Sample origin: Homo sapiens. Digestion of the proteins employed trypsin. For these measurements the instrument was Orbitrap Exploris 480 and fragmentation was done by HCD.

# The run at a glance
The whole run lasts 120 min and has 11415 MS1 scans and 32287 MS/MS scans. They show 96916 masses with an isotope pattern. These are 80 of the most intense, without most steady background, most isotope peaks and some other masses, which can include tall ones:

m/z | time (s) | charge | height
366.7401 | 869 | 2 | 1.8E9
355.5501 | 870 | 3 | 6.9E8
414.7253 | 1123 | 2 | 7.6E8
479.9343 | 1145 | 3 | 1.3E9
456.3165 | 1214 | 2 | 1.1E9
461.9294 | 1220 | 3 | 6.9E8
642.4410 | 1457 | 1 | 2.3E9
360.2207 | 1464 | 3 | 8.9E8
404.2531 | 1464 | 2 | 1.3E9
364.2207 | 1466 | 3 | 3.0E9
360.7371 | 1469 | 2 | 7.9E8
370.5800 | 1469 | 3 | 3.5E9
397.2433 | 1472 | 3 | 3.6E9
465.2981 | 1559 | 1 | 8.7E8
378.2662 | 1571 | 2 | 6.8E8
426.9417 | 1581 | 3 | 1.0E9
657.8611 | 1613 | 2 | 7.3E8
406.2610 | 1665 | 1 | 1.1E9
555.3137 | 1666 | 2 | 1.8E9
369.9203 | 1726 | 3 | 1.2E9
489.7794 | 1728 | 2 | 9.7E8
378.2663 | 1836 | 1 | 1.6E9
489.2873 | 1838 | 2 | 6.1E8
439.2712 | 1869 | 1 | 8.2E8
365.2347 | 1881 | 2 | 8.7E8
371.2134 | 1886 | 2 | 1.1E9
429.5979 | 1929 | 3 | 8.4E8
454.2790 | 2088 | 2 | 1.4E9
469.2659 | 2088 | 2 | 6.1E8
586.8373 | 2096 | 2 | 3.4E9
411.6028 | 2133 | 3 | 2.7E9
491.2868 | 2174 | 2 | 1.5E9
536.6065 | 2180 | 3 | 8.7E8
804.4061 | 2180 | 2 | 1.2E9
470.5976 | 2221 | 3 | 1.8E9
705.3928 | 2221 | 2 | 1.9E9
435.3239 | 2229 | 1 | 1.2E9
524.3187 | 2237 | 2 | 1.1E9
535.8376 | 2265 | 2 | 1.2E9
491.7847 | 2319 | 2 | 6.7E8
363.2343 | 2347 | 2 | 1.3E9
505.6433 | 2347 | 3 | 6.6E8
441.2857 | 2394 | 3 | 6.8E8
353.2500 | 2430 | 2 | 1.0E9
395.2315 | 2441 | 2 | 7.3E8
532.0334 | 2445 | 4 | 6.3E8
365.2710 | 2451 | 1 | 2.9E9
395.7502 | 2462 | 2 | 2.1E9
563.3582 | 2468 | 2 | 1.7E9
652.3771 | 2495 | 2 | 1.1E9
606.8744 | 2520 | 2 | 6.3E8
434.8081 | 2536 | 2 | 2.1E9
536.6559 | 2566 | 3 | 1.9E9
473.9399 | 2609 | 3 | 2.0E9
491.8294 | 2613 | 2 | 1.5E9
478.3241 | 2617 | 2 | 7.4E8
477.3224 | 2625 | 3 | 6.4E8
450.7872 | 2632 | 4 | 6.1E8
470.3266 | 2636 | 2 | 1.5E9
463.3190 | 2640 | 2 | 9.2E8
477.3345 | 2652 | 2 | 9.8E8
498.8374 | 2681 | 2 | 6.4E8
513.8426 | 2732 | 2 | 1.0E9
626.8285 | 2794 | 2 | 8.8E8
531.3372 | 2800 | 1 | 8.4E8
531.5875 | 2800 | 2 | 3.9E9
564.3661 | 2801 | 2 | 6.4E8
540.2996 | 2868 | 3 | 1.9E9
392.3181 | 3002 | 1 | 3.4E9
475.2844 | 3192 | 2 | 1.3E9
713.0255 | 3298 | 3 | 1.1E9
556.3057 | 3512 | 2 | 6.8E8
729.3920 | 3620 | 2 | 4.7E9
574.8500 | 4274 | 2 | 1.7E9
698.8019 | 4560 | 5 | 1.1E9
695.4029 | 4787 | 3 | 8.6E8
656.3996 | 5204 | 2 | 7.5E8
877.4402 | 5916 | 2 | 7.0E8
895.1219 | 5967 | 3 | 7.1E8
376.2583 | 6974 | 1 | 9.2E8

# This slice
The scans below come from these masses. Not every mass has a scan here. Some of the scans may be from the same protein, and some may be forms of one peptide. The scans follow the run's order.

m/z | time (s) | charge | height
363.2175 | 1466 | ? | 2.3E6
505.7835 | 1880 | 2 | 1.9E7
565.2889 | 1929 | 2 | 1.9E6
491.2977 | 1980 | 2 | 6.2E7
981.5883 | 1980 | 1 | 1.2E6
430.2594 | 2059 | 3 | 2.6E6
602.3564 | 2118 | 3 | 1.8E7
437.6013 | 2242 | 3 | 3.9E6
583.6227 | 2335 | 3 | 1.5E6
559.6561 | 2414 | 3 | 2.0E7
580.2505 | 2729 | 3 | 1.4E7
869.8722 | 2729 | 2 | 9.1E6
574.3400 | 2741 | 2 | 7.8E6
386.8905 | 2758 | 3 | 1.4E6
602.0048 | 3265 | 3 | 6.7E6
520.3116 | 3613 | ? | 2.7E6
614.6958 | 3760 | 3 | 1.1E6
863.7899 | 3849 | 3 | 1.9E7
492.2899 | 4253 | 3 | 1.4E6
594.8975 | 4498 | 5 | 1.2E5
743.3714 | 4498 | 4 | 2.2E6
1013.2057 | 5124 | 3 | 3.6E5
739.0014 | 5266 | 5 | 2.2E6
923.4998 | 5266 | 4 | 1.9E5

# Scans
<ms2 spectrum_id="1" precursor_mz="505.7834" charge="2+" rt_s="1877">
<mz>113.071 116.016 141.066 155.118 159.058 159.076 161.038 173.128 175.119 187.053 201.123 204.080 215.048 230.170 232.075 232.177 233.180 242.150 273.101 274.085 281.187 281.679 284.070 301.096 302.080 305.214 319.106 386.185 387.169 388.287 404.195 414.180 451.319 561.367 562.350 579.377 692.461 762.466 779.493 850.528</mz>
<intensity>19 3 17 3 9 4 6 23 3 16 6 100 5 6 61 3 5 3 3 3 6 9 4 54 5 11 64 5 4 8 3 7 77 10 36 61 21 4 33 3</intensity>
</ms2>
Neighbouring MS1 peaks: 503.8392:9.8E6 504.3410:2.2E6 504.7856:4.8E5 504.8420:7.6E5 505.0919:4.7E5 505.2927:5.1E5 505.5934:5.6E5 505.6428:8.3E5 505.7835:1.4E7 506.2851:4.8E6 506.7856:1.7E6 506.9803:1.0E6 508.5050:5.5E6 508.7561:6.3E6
Candidates, best first:
- TGC(+57.02)IGAK(+304.21) - probable, 90%
Annotated peaks: 451.319 is y1; 319.106 is b3; 579.377 is y3; 301.096 is b3-H2O; 562.350 is y3-NH3; 692.461 is y4; 141.066 is b2-H2O; 305.214 is whole tag; 561.367 is y3-H2O; 414.180 is b4-H2O; 159.076 is b2; 242.150 is internal IGA

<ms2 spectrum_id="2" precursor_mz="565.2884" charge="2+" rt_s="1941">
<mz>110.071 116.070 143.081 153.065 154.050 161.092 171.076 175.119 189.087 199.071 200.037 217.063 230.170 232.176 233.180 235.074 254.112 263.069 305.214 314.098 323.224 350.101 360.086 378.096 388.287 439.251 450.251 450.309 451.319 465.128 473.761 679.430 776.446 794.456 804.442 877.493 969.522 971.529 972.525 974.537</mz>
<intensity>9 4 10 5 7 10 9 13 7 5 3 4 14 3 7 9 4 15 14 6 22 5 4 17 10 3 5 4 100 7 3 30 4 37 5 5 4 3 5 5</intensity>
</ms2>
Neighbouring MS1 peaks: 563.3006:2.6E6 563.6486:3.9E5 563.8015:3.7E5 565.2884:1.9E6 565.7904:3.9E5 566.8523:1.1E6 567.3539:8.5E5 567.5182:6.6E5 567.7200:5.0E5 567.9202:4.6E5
Candidates, best first:
- TSM(+15.99)DDLK(+304.21) - secure, 98%
Annotated peaks: 451.319 is y1; 794.456 is y4; 679.430 is y3; 378.096 is internal M(+15.99)DD; 263.069 is internal M(+15.99)D; 305.214 is whole tag; 161.092 is a2; 171.076 is b2-H2O; 235.074 is internal SM(+15.99); 465.128 is internal SM(+15.99)DD; 189.087 is b2; 350.101 is internal SM(+15.99)D; 877.493 is y5-CH4SO; 217.063 is internal SM(+15.99)-H2O; 776.446 is y4-H2O

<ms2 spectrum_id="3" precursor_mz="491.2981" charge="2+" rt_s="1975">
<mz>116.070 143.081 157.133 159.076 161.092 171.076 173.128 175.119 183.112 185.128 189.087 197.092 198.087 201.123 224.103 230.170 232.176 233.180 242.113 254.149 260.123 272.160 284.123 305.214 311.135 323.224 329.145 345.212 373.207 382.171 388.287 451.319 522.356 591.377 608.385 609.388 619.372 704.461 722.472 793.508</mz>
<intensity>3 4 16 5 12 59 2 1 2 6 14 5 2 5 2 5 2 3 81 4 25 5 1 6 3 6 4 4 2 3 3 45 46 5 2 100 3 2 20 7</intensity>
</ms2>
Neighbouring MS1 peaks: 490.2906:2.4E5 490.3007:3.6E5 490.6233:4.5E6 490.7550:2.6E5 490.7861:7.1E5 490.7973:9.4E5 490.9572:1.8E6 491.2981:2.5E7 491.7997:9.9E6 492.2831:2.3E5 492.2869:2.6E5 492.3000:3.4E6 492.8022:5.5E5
Candidates, best first:
- TSALSAK(+304.21) - secure, 99%
Annotated peaks: 609.388 is y3; 242.113 is b3-H2O; 171.076 is b2-H2O; 522.356 is y2; 451.319 is y1; 260.123 is b3; 722.472 is y4; 157.133 is internal AL-CO; 189.087 is b2; 161.092 is a2; 793.508 is y5; 185.128 is internal AL; 305.214 is whole tag; 591.377 is y3-H2O; 159.076 is internal SA; 201.123 is internal LS; 272.160 is internal SAL; 345.212 is a4; 254.149 is internal SAL-H2O; 173.128 is internal LS-CO; 373.207 is b4; 704.461 is y4-H2O; 183.112 is internal LS-H2O

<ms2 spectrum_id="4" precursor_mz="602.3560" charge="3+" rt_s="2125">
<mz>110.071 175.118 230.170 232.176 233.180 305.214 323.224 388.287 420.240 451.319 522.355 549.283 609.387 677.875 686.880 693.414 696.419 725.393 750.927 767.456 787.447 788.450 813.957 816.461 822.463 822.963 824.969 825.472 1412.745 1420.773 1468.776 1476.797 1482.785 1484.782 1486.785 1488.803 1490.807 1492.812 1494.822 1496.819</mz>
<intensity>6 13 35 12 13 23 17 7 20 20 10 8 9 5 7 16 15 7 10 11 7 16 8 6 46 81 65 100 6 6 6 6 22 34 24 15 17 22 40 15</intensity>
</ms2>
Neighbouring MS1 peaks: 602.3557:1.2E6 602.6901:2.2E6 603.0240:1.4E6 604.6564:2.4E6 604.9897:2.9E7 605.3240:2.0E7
Candidates, best first:
- (+304.21)-DEGK(+304.21)ASSAK(+304.21) - probable, 90%
Annotated peaks: 305.214 is whole tag; 451.319 is y1; 420.240 is b1; 693.414 is y8++; 696.419 is y4; 767.456 is y5; 522.355 is y2; 609.387 is y3; 549.283 is b2; 677.875 is b8++

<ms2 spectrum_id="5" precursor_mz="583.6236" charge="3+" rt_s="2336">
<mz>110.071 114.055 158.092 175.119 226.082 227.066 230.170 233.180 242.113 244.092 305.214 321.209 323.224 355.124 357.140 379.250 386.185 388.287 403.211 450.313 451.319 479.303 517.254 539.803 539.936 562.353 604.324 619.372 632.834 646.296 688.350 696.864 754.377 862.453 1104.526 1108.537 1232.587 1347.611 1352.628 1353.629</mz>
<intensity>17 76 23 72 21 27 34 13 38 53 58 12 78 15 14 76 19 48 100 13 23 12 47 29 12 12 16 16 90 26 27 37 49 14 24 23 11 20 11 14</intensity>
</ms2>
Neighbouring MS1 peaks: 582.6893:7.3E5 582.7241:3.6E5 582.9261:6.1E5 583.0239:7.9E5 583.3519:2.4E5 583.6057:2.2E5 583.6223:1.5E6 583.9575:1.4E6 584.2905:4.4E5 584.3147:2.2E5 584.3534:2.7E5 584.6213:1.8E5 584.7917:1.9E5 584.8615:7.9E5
Candidates, best first:
- (+42.01)-AQDQGEK(+304.21)ENPMR - secure, 99%
Annotated peaks: 403.211 is y3; 632.834 is y8++; 114.055 is b1; 175.119 is y1; 305.214 is whole tag; 244.092 is internal QD; 754.377 is y10++; 517.254 is y4; 242.113 is b2; 696.864 is y9++; 539.803 is y6++; 688.350 is y9-NH3++; 646.296 is y5; 158.092 is y1-NH3; 386.185 is y3-NH3; 604.324 is y7++; 619.372 is internal GEK(+304.21); 357.140 is b3; 562.353 is internal EK(+304.21)

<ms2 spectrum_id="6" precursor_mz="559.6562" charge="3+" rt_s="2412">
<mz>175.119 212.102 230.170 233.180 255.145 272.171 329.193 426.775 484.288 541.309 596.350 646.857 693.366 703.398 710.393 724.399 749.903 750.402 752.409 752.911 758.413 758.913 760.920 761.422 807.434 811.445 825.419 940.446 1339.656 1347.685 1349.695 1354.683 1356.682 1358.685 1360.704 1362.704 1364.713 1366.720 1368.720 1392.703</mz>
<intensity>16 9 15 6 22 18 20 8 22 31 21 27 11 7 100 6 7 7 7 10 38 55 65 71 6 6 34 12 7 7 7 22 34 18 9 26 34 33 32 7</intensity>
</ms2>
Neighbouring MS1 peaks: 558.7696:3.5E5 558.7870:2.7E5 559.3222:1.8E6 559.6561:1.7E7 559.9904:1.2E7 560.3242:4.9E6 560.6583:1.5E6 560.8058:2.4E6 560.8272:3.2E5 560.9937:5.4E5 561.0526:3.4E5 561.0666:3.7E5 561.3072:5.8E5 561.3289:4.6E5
Candidates, best first:
- (+304.21)-K(+304.21)DDNPNLPR - secure, 99%
Annotated peaks: 710.393 is y6; 825.419 is y7; 541.309 is b4++; 646.857 is b6++; 484.288 is b3++; 255.145 is y2-NH3; 596.350 is y5; 272.171 is y2; 175.119 is y1; 940.446 is y8; 693.366 is y6-NH3; 426.775 is b2++; 703.398 is b7++

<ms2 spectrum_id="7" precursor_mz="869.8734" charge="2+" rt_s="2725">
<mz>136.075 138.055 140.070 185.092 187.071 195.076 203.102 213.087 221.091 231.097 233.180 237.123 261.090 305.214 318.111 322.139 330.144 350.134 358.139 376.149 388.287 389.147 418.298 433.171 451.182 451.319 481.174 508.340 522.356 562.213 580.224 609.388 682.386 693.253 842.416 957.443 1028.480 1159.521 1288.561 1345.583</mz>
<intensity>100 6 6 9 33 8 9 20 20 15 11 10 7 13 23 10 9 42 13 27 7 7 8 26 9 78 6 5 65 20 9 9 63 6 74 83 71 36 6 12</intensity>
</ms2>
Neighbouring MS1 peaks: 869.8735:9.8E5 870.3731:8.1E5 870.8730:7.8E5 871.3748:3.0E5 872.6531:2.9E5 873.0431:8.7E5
Candidates, best first:
- ETYGEMADC(+57.02)C(+57.02)AK(+304.21) - secure, 99%
Annotated peaks: 136.075 is immonium Y; 957.443 is y5; 451.319 is y1; 842.416 is y4; 1028.480 is y6; 522.356 is y2; 682.386 is y3; 350.134 is internal YGE; 1159.521 is y7; 187.071 is internal GE; 376.149 is b3-H2O; 433.171 is b4-H2O; 318.111 is internal GEM; 213.087 is b2-H2O; 562.213 is b5-H2O; 221.091 is internal YG; 231.097 is b2; 305.214 is whole tag; 1345.583 is y9; 322.139 is internal TYG; 580.224 is b5; 451.182 is b4; 203.102 is a2; 261.090 is internal EM; 389.147 is internal GEMA; 1288.561 is y8; 481.174 is internal YGEM; 693.253 is b6-H2O

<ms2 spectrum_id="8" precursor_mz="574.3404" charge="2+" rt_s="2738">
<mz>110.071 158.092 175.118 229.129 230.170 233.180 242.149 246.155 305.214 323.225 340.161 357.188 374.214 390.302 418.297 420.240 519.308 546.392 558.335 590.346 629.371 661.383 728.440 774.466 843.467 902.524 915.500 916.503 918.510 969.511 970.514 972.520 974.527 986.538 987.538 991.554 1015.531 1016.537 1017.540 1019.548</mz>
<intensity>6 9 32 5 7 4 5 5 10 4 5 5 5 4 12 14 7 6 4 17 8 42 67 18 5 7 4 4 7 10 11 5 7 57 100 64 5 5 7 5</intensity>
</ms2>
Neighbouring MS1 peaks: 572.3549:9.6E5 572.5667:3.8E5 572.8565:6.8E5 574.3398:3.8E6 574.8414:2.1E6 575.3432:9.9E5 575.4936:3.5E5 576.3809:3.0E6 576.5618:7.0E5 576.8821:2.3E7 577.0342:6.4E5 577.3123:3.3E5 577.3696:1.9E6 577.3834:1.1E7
Candidates, best first:
- (+304.21)-DVAAIQAR - secure, 99%
Annotated peaks: 728.440 is y7; 661.383 is b4; 175.118 is y1; 774.466 is b5; 590.346 is b3; 420.240 is b1; 305.214 is whole tag; 158.092 is y1-NH3; 629.371 is y6; 519.308 is b2; 902.524 is b6; 242.149 is internal IQ; 229.129 is y2-NH3; 246.155 is y2; 374.214 is y3; 357.188 is y3-NH3; 558.335 is y5

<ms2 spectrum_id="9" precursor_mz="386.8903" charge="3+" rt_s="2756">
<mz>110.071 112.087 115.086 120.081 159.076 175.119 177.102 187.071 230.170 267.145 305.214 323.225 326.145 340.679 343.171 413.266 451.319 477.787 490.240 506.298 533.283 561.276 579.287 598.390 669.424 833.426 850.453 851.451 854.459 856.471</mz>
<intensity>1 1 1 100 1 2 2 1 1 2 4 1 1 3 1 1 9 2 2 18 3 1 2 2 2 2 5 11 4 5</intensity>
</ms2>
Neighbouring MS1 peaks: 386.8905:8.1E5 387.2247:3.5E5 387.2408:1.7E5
Candidates, best first:
- FGERAFK(+304.21) - secure, 99%
Annotated peaks: 120.081 is immonium F; 506.298 is y6++; 451.319 is y1; 305.214 is whole tag; 533.283 is a5; 669.424 is y3; 598.390 is y2; 177.102 is a2; 490.240 is b4; 477.787 is y5++; 561.276 is b5; 187.071 is internal GE; 413.266 is y4++; 159.076 is internal GE-CO; 343.171 is internal GER; 112.087 is immonium R-NH3

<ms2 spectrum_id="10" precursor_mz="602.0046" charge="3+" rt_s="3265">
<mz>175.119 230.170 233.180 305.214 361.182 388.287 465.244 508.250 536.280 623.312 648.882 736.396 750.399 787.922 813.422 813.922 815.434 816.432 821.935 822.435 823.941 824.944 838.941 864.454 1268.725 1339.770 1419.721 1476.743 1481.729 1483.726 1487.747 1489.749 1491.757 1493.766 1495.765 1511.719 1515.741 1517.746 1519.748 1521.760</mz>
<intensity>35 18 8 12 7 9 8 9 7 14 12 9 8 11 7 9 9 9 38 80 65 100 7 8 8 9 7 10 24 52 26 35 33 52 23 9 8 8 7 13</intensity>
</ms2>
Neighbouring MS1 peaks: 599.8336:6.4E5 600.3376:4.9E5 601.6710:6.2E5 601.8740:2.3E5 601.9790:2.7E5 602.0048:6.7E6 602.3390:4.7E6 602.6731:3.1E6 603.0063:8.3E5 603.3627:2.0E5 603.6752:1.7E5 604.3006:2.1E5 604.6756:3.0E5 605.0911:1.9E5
Candidates, best first:
- (+304.21)-C(+57.02)ASLQK(+304.21)FGER - favoured, 65%
- (+304.21)-C(+57.02)ASIQK(+304.21)FGER - outside chance, 30%
Annotated peaks (top candidate): 175.119 is y1; 623.312 is b3; 305.214 is whole tag; 648.882 is b6++; 508.250 is y4; 1339.770 is y9; 736.396 is b4; 1268.725 is y8; 465.244 is b1; 864.454 is b5; 536.280 is b2; 361.182 is y3

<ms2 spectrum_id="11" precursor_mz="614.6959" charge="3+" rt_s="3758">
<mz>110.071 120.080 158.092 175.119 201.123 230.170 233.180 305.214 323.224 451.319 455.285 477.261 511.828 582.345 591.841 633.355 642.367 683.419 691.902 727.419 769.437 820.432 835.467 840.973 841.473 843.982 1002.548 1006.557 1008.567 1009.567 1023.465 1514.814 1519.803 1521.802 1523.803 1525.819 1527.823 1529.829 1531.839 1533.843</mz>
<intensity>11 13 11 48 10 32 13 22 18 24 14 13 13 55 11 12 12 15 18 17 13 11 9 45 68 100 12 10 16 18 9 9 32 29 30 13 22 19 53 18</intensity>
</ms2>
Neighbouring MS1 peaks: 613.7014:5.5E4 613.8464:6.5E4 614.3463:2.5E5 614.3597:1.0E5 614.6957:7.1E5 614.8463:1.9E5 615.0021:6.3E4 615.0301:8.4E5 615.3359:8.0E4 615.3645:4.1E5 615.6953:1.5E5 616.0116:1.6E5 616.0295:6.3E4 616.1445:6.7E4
Candidates, best first:
- (+304.21)-GDK(+304.21)LC(+57.02)TVATLR - secure, 99%
Annotated peaks: 175.119 is y1; 305.214 is whole tag; 691.902 is b7++; 727.419 is b8++; 683.419 is y9++; 455.285 is b3++; 477.261 is b2; 769.437 is b9-NH3++; 511.828 is b4++; 633.355 is b6-H2O++; 642.367 is b6++; 591.841 is b5++; 158.092 is y1-NH3; 820.432 is y7

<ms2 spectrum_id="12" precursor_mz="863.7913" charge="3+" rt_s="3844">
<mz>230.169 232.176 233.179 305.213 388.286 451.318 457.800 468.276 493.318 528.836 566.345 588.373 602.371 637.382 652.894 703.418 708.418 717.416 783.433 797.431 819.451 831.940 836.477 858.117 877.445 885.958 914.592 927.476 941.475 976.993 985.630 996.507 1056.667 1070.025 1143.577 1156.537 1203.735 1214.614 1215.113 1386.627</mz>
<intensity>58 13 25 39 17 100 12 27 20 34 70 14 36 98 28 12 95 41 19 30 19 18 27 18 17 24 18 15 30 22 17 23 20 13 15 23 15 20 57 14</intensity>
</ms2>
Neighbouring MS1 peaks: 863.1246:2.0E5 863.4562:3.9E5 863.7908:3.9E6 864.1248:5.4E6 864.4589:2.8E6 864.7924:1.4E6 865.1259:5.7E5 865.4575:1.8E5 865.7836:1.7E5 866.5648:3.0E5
Candidates, best first: no confident match

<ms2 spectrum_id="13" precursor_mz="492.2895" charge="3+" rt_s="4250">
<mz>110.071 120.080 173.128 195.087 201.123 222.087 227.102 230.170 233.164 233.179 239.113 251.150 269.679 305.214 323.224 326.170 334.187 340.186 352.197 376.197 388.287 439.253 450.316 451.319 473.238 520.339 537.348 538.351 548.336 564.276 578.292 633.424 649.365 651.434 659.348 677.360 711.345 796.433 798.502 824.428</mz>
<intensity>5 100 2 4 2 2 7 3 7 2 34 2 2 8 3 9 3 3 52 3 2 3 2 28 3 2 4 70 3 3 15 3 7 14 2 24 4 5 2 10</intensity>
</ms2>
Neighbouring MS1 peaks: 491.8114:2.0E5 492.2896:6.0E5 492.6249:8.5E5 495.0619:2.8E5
Candidates, best first:
- THLPEVFLSK(+304.21) - secure, 99%
Annotated peaks: 120.080 is immonium F; 538.351 is y2; 352.197 is b3; 239.113 is b2; 451.319 is y1; 677.360 is b6; 578.292 is b5; 651.434 is y3; 824.428 is b7; 326.170 is internal PEV; 305.214 is whole tag; 649.365 is a6; 227.102 is internal PE; 110.071 is immonium H; 796.433 is a7; 340.186 is internal LPE; 334.187 is b3-H2O; 473.238 is internal PEVF; 633.424 is y3-H2O; 439.253 is internal LPEV; 269.679 is y2++; 251.150 is internal HL; 659.348 is b6-H2O; 520.339 is y2-H2O; 798.502 is y4; 173.128 is internal LS-CO; 201.123 is internal LS

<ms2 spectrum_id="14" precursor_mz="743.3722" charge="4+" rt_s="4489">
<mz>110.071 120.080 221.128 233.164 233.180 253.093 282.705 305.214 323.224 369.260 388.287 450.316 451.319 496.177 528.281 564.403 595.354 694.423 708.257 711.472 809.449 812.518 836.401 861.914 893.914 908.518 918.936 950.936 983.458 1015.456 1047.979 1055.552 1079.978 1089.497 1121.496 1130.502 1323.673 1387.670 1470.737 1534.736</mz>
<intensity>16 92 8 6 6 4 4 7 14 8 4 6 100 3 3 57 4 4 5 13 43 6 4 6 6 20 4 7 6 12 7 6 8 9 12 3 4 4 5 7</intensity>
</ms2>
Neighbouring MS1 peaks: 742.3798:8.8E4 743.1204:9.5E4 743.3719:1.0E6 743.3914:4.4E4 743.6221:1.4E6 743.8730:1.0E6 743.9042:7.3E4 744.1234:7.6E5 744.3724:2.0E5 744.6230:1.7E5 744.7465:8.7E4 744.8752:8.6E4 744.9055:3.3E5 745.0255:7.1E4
Candidates, best first:
- LVRPEVDVM(+15.99)C(+57.02)TAFHDNEETFLK(+304.21) - secure, 99%
Annotated peaks: 451.319 is y1; 120.080 is immonium F; 564.403 is y2; 809.449 is b7; 908.518 is b8; 110.071 is immonium H; 711.472 is y3; 1121.496 is b19-H2O++; 1015.456 is b17++; 1079.978 is b18++; 369.260 is b3; 950.936 is b16++; 305.214 is whole tag; 1534.736 is b13; 893.914 is b15++; 812.518 is y4; 1055.552 is b9; 1470.737 is b13-CH4SO; 282.705 is y2++; 595.354 is b5; 694.423 is b6; 253.093 is internal HD; 1387.670 is b12; 836.401 is b14++; 1323.673 is b12-CH4SO; 528.281 is b9++; 496.177 is internal HDNE; 1130.502 is b19++

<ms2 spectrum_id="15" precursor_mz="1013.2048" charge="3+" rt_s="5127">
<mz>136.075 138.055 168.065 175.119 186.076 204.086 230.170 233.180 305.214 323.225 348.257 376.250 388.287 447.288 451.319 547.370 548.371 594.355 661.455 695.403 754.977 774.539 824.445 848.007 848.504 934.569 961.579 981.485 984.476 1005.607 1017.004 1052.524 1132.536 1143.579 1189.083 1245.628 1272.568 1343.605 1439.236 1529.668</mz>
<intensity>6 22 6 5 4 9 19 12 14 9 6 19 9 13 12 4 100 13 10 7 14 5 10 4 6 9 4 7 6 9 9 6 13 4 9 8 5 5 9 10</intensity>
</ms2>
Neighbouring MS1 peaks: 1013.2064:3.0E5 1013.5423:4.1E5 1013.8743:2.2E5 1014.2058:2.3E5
Candidates, best first:
- (+304.21)-AAFTEC(+57.02)C(+57.02)QAADK(+304.21)AAC(+57.02)LLPK(+304.21) - secure, 99%
Annotated peaks: 548.371 is y2; 376.250 is b1; 754.977 is y8++; 305.214 is whole tag; 1132.536 is b15++; 447.288 is b2; 594.355 is b3; 451.319 is y1; 661.455 is y3; 824.445 is b5; 1529.668 is b11; 934.569 is y5; 1189.083 is b16++; 1005.607 is y6; 1017.004 is b13++; 1245.628 is b17++; 981.485 is b12++; 695.403 is b4; 1052.524 is b14++; 984.476 is b6; 348.257 is a1; 848.504 is y10++ isotope; 1272.568 is b8; 774.539 is y4; 1343.605 is b9; 848.007 is y10++

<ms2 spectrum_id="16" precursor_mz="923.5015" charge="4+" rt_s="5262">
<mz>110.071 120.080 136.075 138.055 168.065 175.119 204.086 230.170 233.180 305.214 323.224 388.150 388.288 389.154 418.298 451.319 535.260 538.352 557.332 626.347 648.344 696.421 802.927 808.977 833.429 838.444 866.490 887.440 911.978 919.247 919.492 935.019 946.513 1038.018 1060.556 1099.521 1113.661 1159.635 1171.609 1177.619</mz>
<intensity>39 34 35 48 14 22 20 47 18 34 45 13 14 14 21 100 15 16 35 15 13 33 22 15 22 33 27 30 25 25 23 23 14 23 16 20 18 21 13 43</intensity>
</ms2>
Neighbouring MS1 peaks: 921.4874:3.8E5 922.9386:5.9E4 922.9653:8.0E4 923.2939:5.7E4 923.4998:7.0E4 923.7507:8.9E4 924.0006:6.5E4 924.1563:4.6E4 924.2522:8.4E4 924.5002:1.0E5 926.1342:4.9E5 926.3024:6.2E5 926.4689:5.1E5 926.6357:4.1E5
Candidates, best first:
- (+304.21)-LVRPEVDVMC(+57.02)TAFHDNEETFLK(+304.21)K(+304.21) - probable, 90%
Annotated peaks: 451.319 is y1; 110.071 is immonium H; 557.332 is b7++; 305.214 is whole tag; 120.080 is immonium F; 838.444 is b12++; 866.490 is y9++; 919.247 is p-NH3++++; 911.978 is b13++; 919.492 is p-NH3++++ isotope; 1038.018 is b15++; 935.019 is y10++; 802.927 is b11++; 418.298 is b1; 1113.661 is b7; 808.977 is y8++

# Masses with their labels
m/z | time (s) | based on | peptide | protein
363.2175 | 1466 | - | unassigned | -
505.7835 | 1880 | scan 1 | TGC(+57.02)IGAK(+304.21) | RPL11
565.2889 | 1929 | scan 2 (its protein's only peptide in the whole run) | TSM(+15.99)DDLK(+304.21) | LAMA4 (rests on one peptide)
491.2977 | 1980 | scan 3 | TSALSAK(+304.21) | GC (or a close relative)
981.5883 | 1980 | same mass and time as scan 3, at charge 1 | TSALSAK(+304.21) | GC (or a close relative)
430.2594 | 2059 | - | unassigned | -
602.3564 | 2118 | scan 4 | (+304.21)-DEGK(+304.21)ASSAK(+304.21) | ALB
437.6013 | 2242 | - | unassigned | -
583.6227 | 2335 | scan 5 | (+42.01)-AQDQGEK(+304.21)ENPMR | RPL11
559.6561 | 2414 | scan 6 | (+304.21)-K(+304.21)DDNPNLPR | ALB
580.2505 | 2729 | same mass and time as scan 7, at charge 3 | ETYGEMADC(+57.02)C(+57.02)AK(+304.21) | ALB
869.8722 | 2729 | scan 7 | ETYGEMADC(+57.02)C(+57.02)AK(+304.21) | ALB
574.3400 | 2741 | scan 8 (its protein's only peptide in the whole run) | (+304.21)-DVAAIQAR | SPTB (rests on one peptide)
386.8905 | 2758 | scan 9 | FGERAFK(+304.21) | ALB
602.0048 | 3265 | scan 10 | (+304.21)-C(+57.02)ASLQK(+304.21)FGER (I or L uncertain) | ALB
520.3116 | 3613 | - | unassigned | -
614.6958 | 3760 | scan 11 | (+304.21)-GDK(+304.21)LC(+57.02)TVATLR | ALB
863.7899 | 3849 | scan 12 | unassigned | -
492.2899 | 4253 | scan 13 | THLPEVFLSK(+304.21) | GC
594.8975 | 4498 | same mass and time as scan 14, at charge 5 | LVRPEVDVM(+15.99)C(+57.02)TAFHDNEETFLK(+304.21) | ALB
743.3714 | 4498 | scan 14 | LVRPEVDVM(+15.99)C(+57.02)TAFHDNEETFLK(+304.21) | ALB
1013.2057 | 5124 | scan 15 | (+304.21)-AAFTEC(+57.02)C(+57.02)QAADK(+304.21)AAC(+57.02)LLPK(+304.21) | ALB
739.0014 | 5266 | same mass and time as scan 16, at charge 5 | (+304.21)-LVRPEVDVMC(+57.02)TAFHDNEETFLK(+304.21)K(+304.21) | ALB
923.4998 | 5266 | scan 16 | (+304.21)-LVRPEVDVMC(+57.02)TAFHDNEETFLK(+304.21)K(+304.21) | ALB

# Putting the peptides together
- Scans 1 and 5: 2 peptides of Large ribosomal subunit protein uL5 (RPL11, P62913). These scans cover residues 2-13 and 148-154 of its 178 residues.
- Scans 3 and 13: 2 peptides of Vitamin D-binding protein (GC, P02774). These scans cover residues 88-94 and 354-363 of its 474 residues. 1 of the peptides could also come from a close relative.
- Scans 4, 6, 7, 9, 10, 11, 14, 15 and 16: 9 peptides of Albumin (ALB, P02768). These scans cover residues 95-117, 130-161, 187-205, 211-219 and 224-236 of its 609 residues.